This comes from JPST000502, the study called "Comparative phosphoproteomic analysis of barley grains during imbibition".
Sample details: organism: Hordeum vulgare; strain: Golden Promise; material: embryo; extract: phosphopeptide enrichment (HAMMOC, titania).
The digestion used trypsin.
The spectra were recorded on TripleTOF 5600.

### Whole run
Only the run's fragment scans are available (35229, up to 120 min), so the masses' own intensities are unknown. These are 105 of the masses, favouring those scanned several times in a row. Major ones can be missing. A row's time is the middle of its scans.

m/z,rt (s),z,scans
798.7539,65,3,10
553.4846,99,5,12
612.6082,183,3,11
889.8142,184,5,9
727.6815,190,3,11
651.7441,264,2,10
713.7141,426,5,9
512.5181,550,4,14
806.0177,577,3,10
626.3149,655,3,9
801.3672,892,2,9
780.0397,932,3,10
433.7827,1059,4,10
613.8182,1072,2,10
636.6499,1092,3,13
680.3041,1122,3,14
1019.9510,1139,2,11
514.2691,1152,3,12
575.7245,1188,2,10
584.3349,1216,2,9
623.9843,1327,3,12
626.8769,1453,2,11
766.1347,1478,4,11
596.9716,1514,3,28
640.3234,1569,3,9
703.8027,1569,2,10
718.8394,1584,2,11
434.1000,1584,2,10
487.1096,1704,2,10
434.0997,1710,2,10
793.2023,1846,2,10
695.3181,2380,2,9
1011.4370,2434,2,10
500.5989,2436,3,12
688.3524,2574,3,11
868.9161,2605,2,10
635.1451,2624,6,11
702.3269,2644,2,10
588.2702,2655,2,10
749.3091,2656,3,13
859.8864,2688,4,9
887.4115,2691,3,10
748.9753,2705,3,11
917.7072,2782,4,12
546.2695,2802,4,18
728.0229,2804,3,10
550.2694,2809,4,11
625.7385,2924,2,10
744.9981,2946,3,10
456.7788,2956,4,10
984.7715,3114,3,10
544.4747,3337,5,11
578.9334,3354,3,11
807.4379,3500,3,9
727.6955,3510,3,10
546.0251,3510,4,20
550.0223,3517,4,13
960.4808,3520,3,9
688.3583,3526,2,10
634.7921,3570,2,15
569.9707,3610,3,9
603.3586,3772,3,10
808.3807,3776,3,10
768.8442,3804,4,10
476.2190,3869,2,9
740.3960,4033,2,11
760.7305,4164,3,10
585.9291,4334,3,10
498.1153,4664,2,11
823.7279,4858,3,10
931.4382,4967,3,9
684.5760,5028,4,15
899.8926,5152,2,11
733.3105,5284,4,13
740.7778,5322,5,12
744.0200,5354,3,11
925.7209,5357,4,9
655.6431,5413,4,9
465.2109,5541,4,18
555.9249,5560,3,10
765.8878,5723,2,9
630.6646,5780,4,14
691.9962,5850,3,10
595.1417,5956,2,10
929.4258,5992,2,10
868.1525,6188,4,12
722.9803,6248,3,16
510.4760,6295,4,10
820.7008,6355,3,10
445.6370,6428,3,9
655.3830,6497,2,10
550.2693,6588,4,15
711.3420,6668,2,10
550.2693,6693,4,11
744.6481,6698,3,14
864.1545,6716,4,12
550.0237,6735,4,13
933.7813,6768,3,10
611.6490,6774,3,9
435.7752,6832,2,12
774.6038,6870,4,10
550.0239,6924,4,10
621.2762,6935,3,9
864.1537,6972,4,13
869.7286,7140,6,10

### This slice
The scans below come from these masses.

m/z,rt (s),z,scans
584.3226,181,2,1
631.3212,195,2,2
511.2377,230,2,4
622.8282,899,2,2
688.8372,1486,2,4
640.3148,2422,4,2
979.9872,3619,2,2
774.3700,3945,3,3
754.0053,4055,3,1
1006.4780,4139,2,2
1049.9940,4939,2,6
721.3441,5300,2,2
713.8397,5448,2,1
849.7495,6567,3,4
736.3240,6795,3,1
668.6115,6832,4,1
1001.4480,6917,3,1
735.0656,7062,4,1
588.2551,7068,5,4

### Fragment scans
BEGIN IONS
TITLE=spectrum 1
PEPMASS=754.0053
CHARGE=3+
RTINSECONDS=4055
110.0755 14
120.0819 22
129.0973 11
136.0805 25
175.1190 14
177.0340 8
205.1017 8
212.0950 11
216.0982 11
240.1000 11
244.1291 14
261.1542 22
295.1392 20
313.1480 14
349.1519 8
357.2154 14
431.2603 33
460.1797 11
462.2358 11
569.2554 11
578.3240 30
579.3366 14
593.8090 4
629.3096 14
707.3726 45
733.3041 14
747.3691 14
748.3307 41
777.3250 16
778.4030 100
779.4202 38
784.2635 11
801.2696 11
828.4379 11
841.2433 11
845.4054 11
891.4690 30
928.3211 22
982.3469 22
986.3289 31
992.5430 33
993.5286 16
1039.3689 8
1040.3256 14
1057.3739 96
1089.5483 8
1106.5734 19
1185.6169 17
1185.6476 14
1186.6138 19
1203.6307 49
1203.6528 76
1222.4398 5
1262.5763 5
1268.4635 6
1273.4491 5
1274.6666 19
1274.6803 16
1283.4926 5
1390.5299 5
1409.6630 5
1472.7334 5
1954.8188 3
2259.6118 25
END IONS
Ions assigned: {"y2": 261.15, "y4": 431.26, "y5": 578.32, "y6": 707.37, "y7": 778.40, "y9": 992.54, "y10": 1106.57, "y11": 1203.63, "y12": 1274.68, "b4": 801.27, "b6": 986.33, "b7": 1057.37, "b9": 1268.46, "y2-NH3": 244.13, "y3-NH3": 357.22, "y10-NH3": 1089.55, "y11-H2O": 1185.62, "y11-NH3": 1186.61, "y11-NH3++": 593.81, "b5-NH3": 841.24, "b7-H2O": 1039.37, "b7-NH3": 1040.33, "p-NH3+++": 748.33, "int(NT)": 216.10, "int(PNT-H2O)": 295.14, "int(PNT)": 313.15, "int(QYG)": 349.15, "Imm-F": 120.08}
Best match: C(gsh)TQYGQAPNTLAEFGLNK
Estimated confidence: 0.85
Other contenders: none close

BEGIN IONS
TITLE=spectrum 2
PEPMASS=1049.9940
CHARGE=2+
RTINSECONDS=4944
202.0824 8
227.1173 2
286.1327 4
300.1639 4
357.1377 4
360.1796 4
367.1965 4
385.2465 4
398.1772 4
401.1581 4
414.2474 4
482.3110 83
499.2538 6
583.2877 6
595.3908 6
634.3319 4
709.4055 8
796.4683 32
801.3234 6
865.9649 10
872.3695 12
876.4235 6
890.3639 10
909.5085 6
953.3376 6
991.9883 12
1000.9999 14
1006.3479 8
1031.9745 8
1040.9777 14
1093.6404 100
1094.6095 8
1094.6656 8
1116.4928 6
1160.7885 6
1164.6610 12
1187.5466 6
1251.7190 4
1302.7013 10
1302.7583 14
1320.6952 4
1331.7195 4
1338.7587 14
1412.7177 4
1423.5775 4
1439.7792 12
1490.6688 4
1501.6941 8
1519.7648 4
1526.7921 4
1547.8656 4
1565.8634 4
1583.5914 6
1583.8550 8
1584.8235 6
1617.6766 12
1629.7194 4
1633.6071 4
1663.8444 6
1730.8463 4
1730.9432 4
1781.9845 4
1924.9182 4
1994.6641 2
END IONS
Ions assigned: {"y4": 482.31, "y5": 595.39, "y7": 796.47, "y10": 1093.64, "y11": 1164.66, "y12": 1251.72, "y13": 1338.76, "y14": 1439.78, "y15": 1526.79, "y16": 1583.86, "y17++": 865.96, "b2": 202.08, "b10": 1006.35, "b16": 1617.68, "p-H3PO4++": 1001.00, "p-H2O++": 1040.98, "int(PSLSN)": 499.25}
Best match: NSS(ph)FGSTSSAPSLSNLPPIR
Estimated confidence: 0.90
Other contenders: NS(ph)SFGSTSSAPSLSNLPPIR [0.05]
The fragments leave the site open.

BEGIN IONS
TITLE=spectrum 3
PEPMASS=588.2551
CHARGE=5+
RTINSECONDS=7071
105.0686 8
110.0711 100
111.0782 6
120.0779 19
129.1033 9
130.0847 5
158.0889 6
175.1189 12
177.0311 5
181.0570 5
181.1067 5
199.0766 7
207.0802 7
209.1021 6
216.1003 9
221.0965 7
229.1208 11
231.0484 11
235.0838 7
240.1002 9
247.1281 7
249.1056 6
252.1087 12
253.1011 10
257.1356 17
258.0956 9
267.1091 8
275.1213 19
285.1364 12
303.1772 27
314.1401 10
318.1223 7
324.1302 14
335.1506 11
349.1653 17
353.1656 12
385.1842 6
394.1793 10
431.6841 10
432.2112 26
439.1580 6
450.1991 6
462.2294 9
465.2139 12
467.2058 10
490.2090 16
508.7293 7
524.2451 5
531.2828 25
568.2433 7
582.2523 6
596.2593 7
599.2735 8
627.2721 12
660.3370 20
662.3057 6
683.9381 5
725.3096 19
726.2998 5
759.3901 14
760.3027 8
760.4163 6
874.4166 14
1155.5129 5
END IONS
Ions assigned: {"y1": 175.12, "y3": 303.18, "y5": 531.28, "y6": 660.34, "y7": 759.39, "y8": 874.42, "y11++": 599.27, "b2": 252.11, "b4": 394.18, "b5": 465.21, "b6": 596.26, "b7": 725.31, "b8++": 431.68, "b9++": 467.21, "b2-NH3": 235.08, "b10-H2O++": 508.73, "int(HA-CO)": 181.11, "int(HA)": 209.10, "int(EH)": 267.11, "int(DAH)": 324.13, "int(DAHD)": 439.16, "Imm-H": 110.07}
Best match: HNAAAMEHATAGAC(gsh)VDAHDVEVEGAR
Estimated confidence: 0.80
Other contenders: none close

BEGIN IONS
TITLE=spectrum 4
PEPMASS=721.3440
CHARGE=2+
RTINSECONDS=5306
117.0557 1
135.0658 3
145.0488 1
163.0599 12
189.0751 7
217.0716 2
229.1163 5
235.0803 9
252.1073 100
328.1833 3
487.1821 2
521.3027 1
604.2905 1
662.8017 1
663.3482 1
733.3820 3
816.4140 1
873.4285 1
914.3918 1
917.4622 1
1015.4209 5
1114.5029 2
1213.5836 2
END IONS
Ions assigned: {"y5": 521.30, "y7": 733.38, "y8": 914.39, "y9": 1015.42, "y10": 1114.50, "y11": 1213.58, "b2": 229.12, "b3": 328.18, "y8-H3PO4": 816.41, "y9-H3PO4": 917.46, "y12-H2O++": 662.80}
Best match: VEVVTT(ph)PDATTTK
Estimated confidence: 0.98
Other contenders: none close

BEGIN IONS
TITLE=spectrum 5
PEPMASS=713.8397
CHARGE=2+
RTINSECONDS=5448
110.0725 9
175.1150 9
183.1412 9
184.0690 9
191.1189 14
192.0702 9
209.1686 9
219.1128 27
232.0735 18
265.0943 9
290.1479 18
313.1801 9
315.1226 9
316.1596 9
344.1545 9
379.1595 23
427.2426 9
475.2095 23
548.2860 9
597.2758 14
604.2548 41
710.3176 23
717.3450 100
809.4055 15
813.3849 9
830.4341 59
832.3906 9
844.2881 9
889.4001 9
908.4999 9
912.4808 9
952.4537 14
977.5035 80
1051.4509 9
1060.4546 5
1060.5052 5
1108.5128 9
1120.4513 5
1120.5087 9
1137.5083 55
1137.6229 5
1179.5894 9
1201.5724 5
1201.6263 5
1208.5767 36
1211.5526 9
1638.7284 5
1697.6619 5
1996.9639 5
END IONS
Ions assigned: {"y6": 717.35, "y7": 830.43, "y8": 977.50, "y10": 1208.58, "b2": 219.11, "b3": 290.15, "b8": 952.45, "y3-NH3": 344.15, "b10-NH3": 1120.51, "a2": 191.12, "int(AC(cam))": 232.07}
Best match: AFAC(cam)FLLENADR
Estimated confidence: 0.99
Other contenders: none close

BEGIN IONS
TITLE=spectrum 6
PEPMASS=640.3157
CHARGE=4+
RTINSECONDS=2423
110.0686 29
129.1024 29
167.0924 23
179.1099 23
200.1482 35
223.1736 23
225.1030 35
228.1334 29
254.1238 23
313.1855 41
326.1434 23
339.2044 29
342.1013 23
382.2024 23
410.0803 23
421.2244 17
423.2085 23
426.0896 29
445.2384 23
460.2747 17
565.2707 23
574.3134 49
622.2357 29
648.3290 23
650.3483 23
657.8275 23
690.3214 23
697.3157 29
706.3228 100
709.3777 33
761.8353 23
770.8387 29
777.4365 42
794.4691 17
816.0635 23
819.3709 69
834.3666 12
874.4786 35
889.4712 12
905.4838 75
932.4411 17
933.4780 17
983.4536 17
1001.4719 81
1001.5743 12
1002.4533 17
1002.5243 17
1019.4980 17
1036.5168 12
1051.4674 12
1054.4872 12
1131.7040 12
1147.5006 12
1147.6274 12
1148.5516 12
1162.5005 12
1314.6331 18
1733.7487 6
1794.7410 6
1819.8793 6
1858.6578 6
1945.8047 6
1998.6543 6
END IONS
Ions assigned: {"y4": 460.27, "y6": 690.32, "y7": 819.37, "y8": 932.44, "y9": 1019.50, "y13++": 770.84, "b7": 777.44, "b8": 905.48, "b10": 1147.63, "b10++": 574.31, "b12++": 706.32, "y1-H2O": 129.10, "y9-H2O": 1001.47, "y9-NH3": 1002.45, "y13-H2O++": 761.84, "b4-H2O": 421.22, "b12-H2O++": 697.32, "b17-H2O++": 983.45, "b19-H3PO4++": 1036.52, "int(TSH)": 326.14, "int(PLQ)": 339.20, "Imm-H": 110.07}
Best match: ITSHPLQQLEPS(ph)KSIEDDAEIK
Estimated confidence: 0.60
Other contenders: ITSHPLQQLEPSKS(ph)IEDDAEIK [0.40]
The fragments leave the site open.

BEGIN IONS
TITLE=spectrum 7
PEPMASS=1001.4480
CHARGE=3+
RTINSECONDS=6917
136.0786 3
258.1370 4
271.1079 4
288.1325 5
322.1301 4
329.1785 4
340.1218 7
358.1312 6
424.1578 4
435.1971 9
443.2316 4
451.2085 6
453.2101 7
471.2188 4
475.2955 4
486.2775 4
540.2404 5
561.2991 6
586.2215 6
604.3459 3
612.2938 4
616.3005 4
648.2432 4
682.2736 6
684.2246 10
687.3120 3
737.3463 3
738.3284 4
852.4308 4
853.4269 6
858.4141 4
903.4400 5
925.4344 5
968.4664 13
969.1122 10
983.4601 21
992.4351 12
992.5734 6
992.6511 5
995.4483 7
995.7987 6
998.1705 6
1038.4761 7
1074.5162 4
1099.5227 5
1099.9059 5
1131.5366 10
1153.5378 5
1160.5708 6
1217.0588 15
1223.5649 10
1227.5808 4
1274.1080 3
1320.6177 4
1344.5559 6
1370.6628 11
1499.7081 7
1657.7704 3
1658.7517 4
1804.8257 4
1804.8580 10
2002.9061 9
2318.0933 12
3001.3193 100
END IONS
Ions assigned: {"y4": 475.30, "y7": 852.43, "y11++": 612.29, "y12": 1370.66, "y13": 1499.71, "y15": 1657.77, "y16": 1804.83, "y23": 2318.09, "y24++": 1217.06, "b7": 684.22, "b15": 1344.56, "b4-H3PO4": 271.11, "b5-H3PO4": 358.13, "b6-H3PO4": 471.22, "b14-H3PO4": 1099.52, "p-H3PO4+++": 968.47, "p-NH3+++": 995.45, "p": 3001.32, "y7 isotope": 853.43}
Best match: S(ph)GSGSLDGGGAASLFGTEFANGEFTEAEKK as its M+1 isotope
Estimated confidence: 0.55
Other contenders: SGS(ph)GSLDGGGAASLFGTEFANGEFTEAEKK as its M+1 isotope [0.20]; SGSGS(ph)LDGGGAASLFGTEFANGEFTEAEKK as its M+1 isotope [0.15]
The fragments leave the site open.

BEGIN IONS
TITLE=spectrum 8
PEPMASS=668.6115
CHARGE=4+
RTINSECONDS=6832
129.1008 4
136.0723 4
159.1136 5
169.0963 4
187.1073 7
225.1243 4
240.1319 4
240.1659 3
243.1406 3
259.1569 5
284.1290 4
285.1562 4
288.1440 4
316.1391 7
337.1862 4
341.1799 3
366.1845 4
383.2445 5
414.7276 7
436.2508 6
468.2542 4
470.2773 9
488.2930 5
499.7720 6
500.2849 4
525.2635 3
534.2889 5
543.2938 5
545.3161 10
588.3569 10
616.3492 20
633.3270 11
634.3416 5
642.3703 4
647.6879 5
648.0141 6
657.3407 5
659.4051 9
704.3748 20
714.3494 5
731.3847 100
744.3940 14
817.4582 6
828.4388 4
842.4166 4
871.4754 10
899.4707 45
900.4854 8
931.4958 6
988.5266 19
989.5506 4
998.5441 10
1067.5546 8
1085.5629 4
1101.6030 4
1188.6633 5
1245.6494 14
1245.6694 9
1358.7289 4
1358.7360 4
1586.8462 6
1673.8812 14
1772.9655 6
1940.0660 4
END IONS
Ions assigned: {"y3": 383.24, "y4": 470.28, "y5": 633.33, "y6": 704.37, "y7": 817.46, "y8": 931.50, "y9": 988.53, "y10": 1101.60, "y12": 1245.65, "y13": 1358.74, "y14++": 744.39, "y15": 1586.85, "y16": 1673.88, "y17": 1772.97, "y19+++": 647.69, "b4": 488.29, "b5": 545.32, "b6": 616.35, "b7": 731.38, "b8": 828.44, "b8++": 414.73, "b9": 899.47, "b10": 998.54, "b10++": 499.77, "b11": 1085.56, "b11++": 543.29, "b13++": 657.34, "y1-H2O": 129.10, "b7-NH3": 714.35, "b11-H2O": 1067.55, "b11-H2O++": 534.29, "a6": 588.36, "a9": 871.48, "int(VS-CO)": 159.11, "int(PA)": 169.10, "int(VS)": 187.11, "int(LGN)": 285.16}
Best match: RFLAGADPAVSVELGSLGNLAYSHVK
Estimated confidence: 0.99
Other contenders: none close

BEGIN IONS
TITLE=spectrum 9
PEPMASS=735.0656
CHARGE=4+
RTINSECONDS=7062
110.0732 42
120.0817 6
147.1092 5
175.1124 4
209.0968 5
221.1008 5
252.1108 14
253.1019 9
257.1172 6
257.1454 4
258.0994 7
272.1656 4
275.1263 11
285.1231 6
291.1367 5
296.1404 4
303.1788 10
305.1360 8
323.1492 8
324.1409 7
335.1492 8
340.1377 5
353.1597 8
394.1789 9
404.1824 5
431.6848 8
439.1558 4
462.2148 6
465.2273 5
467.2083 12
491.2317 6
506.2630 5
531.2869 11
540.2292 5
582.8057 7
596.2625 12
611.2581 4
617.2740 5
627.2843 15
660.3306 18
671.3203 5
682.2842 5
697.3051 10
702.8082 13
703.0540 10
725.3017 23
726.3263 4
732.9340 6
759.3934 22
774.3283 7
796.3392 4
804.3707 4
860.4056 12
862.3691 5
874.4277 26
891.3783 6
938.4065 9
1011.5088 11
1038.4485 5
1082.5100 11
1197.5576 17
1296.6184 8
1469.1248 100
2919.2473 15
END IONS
Ions assigned: {"y3": 303.18, "y5": 531.29, "y6": 660.33, "y7": 759.39, "y8": 874.43, "y10": 1082.51, "y11": 1197.56, "y12": 1296.62, "y18++": 1038.45, "b2": 252.11, "b3": 323.15, "b4": 394.18, "b5": 465.23, "b6": 596.26, "b7": 725.30, "b8": 862.37, "b8++": 431.68, "b9++": 467.21, "b13++": 617.27, "y5-H2O++": 257.15, "b3-H2O": 305.14, "a7": 697.31, "p++": 1469.12, "int(DAHD)": 439.16, "Imm-H": 110.07}
Best match: HNAAAMEHATAGAC(gsh)VDAHDVEVEGAR
Estimated confidence: 0.90
Other contenders: none close

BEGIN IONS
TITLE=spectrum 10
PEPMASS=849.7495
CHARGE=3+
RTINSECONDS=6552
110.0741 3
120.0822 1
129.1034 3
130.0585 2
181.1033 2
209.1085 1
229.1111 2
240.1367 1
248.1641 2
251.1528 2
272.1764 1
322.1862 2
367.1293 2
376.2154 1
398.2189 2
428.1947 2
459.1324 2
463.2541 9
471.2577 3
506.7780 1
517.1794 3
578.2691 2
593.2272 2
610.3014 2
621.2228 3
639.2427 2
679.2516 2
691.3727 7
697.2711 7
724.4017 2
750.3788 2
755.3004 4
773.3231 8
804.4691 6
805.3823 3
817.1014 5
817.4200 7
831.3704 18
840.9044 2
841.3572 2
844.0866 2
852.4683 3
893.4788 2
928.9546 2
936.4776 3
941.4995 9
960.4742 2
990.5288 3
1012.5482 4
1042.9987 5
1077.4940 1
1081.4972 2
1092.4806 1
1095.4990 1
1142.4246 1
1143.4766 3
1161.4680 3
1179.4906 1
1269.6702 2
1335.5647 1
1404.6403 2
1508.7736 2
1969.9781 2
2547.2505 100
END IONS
Ions assigned: {"y2": 248.16, "y3": 376.22, "y4": 463.25, "y5": 578.27, "y6": 691.37, "y8": 941.50, "y8++": 471.26, "y9": 1012.55, "y9++": 506.78, "y12": 1269.67, "y19++": 990.53, "b10": 1092.48, "b11": 1179.49, "b13": 1335.56, "b18++": 928.95, "b19": 1969.98, "b20++": 1043.00, "b11-H3PO4": 1081.50, "b11-H2O": 1161.47, "b16-H3PO4": 1508.77, "b21-H2O++": 1077.49, "a2": 129.10, "p-H3PO4+++": 817.10, "p-NH3+++": 844.09, "p": 2547.25, "int(LAH)": 322.19, "Imm-H": 110.07}
Best match: GVDES(ph)PKADLSVGSLAHLIDSQTK
Estimated confidence: 0.95
Other contenders: none close

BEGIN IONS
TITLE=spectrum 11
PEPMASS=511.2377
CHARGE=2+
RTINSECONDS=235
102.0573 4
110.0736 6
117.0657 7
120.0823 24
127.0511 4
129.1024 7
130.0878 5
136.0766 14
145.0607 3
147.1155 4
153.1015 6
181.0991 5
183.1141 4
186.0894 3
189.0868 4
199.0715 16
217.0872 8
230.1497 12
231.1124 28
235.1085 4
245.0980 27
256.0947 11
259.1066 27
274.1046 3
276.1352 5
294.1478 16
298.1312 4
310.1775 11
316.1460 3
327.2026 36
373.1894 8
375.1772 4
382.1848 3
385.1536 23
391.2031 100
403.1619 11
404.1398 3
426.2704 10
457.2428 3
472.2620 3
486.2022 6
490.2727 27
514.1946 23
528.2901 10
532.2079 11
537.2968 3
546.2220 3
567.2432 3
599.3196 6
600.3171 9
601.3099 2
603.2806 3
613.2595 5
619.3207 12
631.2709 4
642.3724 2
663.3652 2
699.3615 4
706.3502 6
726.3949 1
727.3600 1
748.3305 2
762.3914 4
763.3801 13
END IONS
Ions assigned: {"y1": 147.12, "y2": 294.15, "y3": 391.20, "y4": 490.27, "y5": 619.32, "y6": 706.35, "y7": 763.38, "y7++": 382.18, "b2": 259.11, "b4": 403.16, "b5": 532.21, "b6": 631.27, "y1-H2O": 129.10, "y1-NH3": 130.09, "y2-CH4SO": 230.15, "y3-CH4SO": 327.20, "y4-CH4SO": 426.27, "y4-H2O": 472.26, "y5-H2O": 601.31, "y7-H2O++": 373.19, "b4-H2O": 385.15, "b5-H2O": 514.19, "b6-H2O": 613.26, "a2": 231.11, "a6": 603.28, "int(GS-CO)": 117.07, "int(GS-H2O)": 127.05, "int(GS)": 145.06, "int(PM(ox))": 245.10, "int(GSE-H2O)": 256.09, "int(GSE)": 274.10, "Imm-F": 120.08}
Best match: (pyro)-QFGSEVPM(ox)K
Estimated confidence: 0.99
Other contenders: none close

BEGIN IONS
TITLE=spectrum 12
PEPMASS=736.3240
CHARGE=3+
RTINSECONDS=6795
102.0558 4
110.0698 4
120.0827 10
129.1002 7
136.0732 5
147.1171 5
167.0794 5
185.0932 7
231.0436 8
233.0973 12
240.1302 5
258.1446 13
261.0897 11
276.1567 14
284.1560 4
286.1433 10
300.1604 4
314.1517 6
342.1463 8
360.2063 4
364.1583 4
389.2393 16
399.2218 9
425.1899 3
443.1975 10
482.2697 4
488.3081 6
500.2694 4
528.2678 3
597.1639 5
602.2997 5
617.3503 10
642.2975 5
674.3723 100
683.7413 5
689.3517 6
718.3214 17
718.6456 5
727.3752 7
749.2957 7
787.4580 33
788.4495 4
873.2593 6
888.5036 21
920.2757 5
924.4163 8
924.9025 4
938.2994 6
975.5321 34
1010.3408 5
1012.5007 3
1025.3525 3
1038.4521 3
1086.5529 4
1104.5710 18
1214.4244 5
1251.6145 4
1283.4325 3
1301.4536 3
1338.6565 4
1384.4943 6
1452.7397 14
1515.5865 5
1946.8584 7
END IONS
Ions assigned: {"y2": 276.16, "y3": 389.24, "y4": 488.31, "y5": 617.35, "y6": 674.37, "y7": 787.46, "y8": 888.50, "y9": 975.53, "y10": 1104.57, "y12": 1338.66, "y14++": 924.42, "y15": 1946.86, "b2": 261.09, "y2-H2O": 258.14, "y10-H2O": 1086.55, "b3-H2O": 342.15, "b4-H2O": 443.20, "b6-H2O": 938.30, "b8-H2O": 1214.42, "b9-H2O": 1301.45, "b11-H2O": 1515.59, "a1": 102.06, "a2": 233.10, "int(LGEV)": 399.22, "int(TC(gsh)S)": 597.16, "Imm-F": 120.08}
Best match: EMVTC(gsh)SFESTLGEVIEK
Estimated confidence: 0.90
Other contenders: none close

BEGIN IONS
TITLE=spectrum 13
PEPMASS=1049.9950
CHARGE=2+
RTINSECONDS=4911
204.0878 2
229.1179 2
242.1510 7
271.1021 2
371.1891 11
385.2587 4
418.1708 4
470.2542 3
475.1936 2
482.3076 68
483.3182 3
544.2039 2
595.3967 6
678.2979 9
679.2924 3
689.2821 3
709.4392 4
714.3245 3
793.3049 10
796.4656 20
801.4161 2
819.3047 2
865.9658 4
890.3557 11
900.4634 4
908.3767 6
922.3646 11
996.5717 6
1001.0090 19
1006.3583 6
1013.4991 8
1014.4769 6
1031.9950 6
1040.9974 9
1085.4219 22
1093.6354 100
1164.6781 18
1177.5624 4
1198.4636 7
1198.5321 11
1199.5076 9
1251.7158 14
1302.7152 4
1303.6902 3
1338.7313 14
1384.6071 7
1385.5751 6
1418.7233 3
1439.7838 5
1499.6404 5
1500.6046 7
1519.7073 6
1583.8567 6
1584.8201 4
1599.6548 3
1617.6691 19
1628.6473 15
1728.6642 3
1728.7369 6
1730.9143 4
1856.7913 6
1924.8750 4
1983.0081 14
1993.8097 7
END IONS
Same precursor as scan 2. The peaks in common include scan 2's y7, y10, y11, y12, y13, y14, y16 and y17++.
Ions assigned: {"y3": 385.26, "y4": 482.31, "y5": 595.40, "y6": 709.44, "y7": 796.47, "y9": 996.57, "y10": 1093.64, "y11": 1164.68, "y12": 1251.72, "y13": 1338.73, "y14": 1439.78, "y16": 1583.86, "y17": 1730.91, "y17++": 865.97, "b10": 1006.36, "b16": 1617.67, "b19": 1924.88, "y18-H3PO4++": 900.46, "b3-H3PO4": 271.10, "b4-H3PO4": 418.17, "b5-H3PO4": 475.19, "b10-H3PO4": 908.38, "b16-H3PO4": 1519.71, "b16-H2O": 1599.65, "p-H3PO4++": 1001.01, "p-H2O++": 1041.00}
Best match: NSS(ph)FGSTSSAPSLSNLPPIR
Estimated confidence: 0.55
Other contenders: NS(ph)SFGSTSSAPSLSNLPPIR [0.40]
The fragments leave the site open.

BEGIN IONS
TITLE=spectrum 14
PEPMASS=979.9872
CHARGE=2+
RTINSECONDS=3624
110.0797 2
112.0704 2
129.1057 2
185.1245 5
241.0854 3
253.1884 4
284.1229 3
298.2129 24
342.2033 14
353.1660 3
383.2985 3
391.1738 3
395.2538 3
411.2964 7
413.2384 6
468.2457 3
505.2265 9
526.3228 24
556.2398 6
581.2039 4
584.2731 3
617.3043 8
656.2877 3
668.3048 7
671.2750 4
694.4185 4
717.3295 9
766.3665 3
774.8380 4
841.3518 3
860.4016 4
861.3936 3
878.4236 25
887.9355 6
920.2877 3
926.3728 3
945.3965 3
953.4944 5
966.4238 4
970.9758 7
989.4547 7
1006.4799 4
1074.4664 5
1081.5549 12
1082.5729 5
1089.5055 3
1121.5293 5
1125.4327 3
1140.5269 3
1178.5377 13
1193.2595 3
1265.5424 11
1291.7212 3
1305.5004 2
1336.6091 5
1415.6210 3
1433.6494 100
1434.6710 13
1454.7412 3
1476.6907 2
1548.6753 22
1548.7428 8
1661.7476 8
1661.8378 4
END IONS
Ions assigned: {"y4": 505.23, "y7": 878.42, "y8": 1006.48, "y9": 1121.53, "y10": 1178.54, "y11": 1265.54, "y12": 1336.61, "y13": 1433.65, "y13++": 717.33, "y14": 1548.68, "y14++": 774.84, "y15": 1661.75, "y16++": 887.94, "b3": 298.21, "b4": 411.30, "b5": 526.32, "b7": 694.42, "b10": 953.49, "b11": 1081.55, "b14": 1454.74, "y7-H2O": 860.40, "y7-NH3": 861.39, "y8-NH3": 989.45, "y13-H2O": 1415.62, "a4": 383.30, "p-H2O++": 970.98, "int(DPA)": 284.12, "int(IID)": 342.20, "int(AIID)": 413.24, "int(PASGDQ)": 556.24}
Best match: LAIIDPASGDQPLYNEDK
Estimated confidence: 0.99
Other contenders: none close

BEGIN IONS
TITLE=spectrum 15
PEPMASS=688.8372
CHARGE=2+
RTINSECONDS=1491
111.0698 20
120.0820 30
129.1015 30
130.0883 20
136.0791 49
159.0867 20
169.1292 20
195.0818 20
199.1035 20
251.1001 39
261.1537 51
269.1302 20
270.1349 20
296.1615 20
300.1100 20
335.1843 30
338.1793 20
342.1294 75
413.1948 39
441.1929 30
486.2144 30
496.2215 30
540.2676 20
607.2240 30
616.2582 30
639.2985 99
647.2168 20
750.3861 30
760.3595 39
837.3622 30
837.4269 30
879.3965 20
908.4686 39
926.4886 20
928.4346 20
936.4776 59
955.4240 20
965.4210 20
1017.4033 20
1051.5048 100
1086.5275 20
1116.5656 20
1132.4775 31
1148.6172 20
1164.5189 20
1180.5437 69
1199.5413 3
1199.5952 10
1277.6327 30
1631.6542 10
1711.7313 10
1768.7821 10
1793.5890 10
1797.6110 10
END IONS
Ions assigned: {"y2": 261.15, "y6": 750.39, "y8": 936.48, "y9": 1051.50, "y10": 1180.54, "y11++": 639.30, "b4": 441.19, "b5": 540.27, "y1-H2O": 129.10, "y1-NH3": 130.09, "int(PED)": 342.13, "Imm-F": 120.08}
Best match: VPEDVSNDFLNK
Estimated confidence: 0.95
Other contenders: none close

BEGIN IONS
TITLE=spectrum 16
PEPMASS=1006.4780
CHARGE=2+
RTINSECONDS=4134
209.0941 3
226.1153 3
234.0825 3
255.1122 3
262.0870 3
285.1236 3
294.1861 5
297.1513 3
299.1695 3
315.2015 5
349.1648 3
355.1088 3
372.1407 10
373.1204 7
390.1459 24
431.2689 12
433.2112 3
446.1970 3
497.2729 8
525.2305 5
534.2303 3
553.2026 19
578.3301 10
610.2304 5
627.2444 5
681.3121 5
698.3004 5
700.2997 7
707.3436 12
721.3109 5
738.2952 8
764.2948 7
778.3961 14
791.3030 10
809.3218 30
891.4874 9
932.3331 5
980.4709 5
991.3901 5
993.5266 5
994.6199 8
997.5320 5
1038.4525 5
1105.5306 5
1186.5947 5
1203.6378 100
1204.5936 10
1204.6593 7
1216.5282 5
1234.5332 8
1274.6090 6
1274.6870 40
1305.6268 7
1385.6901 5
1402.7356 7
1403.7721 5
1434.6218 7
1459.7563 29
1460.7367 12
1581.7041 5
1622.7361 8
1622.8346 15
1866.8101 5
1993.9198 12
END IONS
Relative to scan 1, the neutral mass is about 248.05 Da lighter. Shared peaks include that scan's y4, y5, y7, y11 and y12. Moved by the same mass: that scan's b7 to 809.32.
Ions assigned: {"y4": 431.27, "y5": 578.33, "y7": 778.40, "y8": 891.49, "y11": 1203.64, "y12": 1274.69, "y13": 1402.74, "y14": 1459.76, "y15": 1622.83, "b2": 262.09, "b3": 390.15, "b4": 553.20, "b5": 610.23, "b6": 738.30, "b7": 809.32, "b11": 1234.53, "b13": 1434.62, "b14": 1581.70, "y11-NH3": 1186.59, "y13-NH3": 1385.69, "b3-H2O": 372.14, "b3-NH3": 373.12, "b7-H2O": 791.30, "b11-H2O": 1216.53, "int(PNTLA)": 497.27}
Best match: C(cam)TQYGQAPNTLAEFGLNK
Estimated confidence: 0.99
Other contenders: none close

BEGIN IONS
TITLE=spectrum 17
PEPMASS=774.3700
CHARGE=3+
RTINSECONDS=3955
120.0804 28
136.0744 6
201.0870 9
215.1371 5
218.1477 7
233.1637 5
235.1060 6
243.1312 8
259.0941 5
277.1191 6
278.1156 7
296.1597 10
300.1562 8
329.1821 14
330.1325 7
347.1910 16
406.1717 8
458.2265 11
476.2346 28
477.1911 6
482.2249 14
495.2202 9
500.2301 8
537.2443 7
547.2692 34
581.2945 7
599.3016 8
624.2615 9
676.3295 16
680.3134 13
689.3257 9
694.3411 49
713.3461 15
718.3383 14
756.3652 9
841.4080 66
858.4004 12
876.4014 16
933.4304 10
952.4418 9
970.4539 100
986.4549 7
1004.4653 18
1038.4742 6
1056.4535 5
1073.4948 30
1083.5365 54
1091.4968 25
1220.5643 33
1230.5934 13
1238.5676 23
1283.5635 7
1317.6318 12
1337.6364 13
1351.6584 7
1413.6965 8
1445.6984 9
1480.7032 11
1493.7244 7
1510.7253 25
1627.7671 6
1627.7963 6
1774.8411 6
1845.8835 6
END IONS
Ions assigned: {"y2": 218.15, "y3": 347.19, "y4": 476.23, "y5": 547.27, "y6": 694.34, "y7": 841.41, "y8": 970.45, "y9": 1083.54, "y10": 1230.59, "y11": 1317.63, "y13": 1445.70, "b2": 201.09, "b5": 500.23, "b6": 599.30, "b7": 713.35, "b8": 876.40, "b9": 933.43, "b10": 1004.47, "b11": 1091.50, "b12": 1238.57, "b13": 1351.66, "b14": 1480.70, "b15": 1627.77, "b16": 1774.84, "b17": 1845.88, "y3-H2O": 329.18, "y4-H2O": 458.23, "y6-H2O": 676.33, "y8-H2O": 952.44, "b3-H2O": 296.16, "b5-H2O": 482.22, "b6-H2O": 581.29, "b8-H2O": 858.40, "b10-H2O": 986.45, "b11-H2O": 1073.49, "b12-H2O": 1220.56, "int(SF)": 235.11, "int(EE)": 259.09, "int(EF)": 277.12, "int(NY)": 278.12, "int(LGE)": 300.16, "int(NYGA)": 406.17, "int(EFFA)": 495.22, "Imm-F": 120.08, "Imm-Y": 136.07}
Best match: EALGEVNYGASFIEFFAEEAK
Estimated confidence: 0.99
Other contenders: none close

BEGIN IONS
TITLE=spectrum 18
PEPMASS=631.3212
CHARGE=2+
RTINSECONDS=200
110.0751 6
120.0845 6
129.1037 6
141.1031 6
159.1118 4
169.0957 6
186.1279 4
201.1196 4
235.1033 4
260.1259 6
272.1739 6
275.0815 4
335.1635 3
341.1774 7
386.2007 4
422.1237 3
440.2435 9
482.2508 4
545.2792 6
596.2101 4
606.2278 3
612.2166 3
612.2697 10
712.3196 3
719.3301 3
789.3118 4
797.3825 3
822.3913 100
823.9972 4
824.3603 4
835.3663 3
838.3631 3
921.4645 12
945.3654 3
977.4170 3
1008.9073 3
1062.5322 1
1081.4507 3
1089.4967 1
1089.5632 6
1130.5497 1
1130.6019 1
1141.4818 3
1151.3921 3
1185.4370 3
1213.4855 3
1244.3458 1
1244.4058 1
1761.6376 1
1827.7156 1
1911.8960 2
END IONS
Ions assigned: no ion series assigned
Best match: no reliable match

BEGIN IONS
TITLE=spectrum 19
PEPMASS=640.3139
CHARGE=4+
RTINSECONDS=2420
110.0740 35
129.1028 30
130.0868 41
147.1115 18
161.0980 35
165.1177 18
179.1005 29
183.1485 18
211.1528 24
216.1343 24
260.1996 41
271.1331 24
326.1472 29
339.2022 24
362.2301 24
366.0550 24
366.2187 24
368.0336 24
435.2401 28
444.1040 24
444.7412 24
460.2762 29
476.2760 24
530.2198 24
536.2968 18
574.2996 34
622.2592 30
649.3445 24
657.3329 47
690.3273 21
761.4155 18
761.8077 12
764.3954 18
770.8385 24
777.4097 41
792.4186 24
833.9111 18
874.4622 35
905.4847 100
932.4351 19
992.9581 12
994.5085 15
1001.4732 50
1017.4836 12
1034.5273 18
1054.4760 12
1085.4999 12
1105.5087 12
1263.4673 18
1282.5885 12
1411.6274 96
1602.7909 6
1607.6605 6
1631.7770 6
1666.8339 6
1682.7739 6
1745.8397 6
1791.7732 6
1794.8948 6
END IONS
Ions assigned: {"y1": 147.11, "y2": 260.20, "y4": 460.28, "y6": 690.33, "y8": 932.44, "y12": 1411.63, "y13++": 770.84, "b7": 777.41, "b8": 905.48, "b10++": 574.30, "b19++": 1085.50, "y1-H2O": 129.10, "y1-NH3": 130.09, "y9-H3PO4": 1001.47, "y12-H3PO4++": 657.33, "int(PLQ)": 339.20, "Imm-H": 110.07}
Best match: ITSHPLQQLEPSKS(ph)IEDDAEIK
Estimated confidence: 0.85
Other contenders: none close

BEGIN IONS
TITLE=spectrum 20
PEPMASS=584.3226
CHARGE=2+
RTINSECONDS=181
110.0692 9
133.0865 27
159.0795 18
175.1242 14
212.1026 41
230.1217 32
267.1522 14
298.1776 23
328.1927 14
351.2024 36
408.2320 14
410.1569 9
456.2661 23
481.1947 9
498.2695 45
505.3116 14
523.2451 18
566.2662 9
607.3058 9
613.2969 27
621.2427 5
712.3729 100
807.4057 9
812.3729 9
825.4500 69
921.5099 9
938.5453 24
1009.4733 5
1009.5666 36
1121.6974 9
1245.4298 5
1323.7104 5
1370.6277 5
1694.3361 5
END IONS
Ions assigned: {"y3": 351.20, "y4": 498.27, "y5": 613.30, "y6": 712.37, "y7": 825.45, "y8": 938.55, "y9": 1009.57, "b2": 159.08, "y8-NH3": 921.51, "b3-H2O": 212.10}
Best match: ASALLVDFFGK
Estimated confidence: 0.99
Other contenders: none close

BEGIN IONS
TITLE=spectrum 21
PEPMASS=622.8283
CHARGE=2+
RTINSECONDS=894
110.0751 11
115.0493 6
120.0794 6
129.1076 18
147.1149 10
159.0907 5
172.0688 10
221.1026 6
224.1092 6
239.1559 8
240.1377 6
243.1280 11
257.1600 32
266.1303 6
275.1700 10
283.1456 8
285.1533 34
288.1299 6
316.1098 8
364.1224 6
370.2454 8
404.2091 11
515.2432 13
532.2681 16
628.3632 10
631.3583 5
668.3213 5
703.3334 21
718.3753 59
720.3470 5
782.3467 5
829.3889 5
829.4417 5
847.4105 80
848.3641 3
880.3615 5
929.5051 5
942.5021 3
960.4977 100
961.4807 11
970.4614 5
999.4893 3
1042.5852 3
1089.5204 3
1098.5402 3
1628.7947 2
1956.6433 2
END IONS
Ions assigned: {"y1": 147.11, "y3": 275.17, "y4": 404.21, "y5": 532.27, "y7": 718.38, "y8": 847.41, "y9": 960.50, "b2": 115.05, "b3": 172.07, "b4": 285.15, "b10": 970.46, "b12": 1098.54, "y3-H2O": 257.16, "y5-NH3": 515.24, "y8-H2O": 829.39, "y9-H2O": 942.50}
Best match: GGGILESVQEGAK
Estimated confidence: 0.99
Other contenders: none close

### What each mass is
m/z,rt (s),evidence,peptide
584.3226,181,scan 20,ASALLVDFFGK
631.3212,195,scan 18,unassigned
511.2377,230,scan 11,(pyro)-QFGSEVPM(ox)K
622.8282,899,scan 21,GGGILESVQEGAK
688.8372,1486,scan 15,VPEDVSNDFLNK
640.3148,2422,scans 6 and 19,ITSHPLQQLEPSKS(ph)IEDDAEIK
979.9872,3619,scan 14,LAIIDPASGDQPLYNEDK
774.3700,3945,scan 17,EALGEVNYGASFIEFFAEEAK
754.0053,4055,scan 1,C(gsh)TQYGQAPNTLAEFGLNK
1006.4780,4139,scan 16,C(cam)TQYGQAPNTLAEFGLNK
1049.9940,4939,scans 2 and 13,NSS(ph)FGSTSSAPSLSNLPPIR (site uncertain)
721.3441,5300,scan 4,VEVVTT(ph)PDATTTK
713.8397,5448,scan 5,AFAC(cam)FLLENADR
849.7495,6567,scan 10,GVDES(ph)PKADLSVGSLAHLIDSQTK
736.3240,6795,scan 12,EMVTC(gsh)SFESTLGEVIEK
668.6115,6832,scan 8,RFLAGADPAVSVELGSLGNLAYSHVK
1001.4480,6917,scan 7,S(ph)GSGSLDGGGAASLFGTEFANGEFTEAEKK as its M+1 isotope (site uncertain)
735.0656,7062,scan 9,HNAAAMEHATAGAC(gsh)VDAHDVEVEGAR
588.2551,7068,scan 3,HNAAAMEHATAGAC(gsh)VDAHDVEVEGAR (uncertain)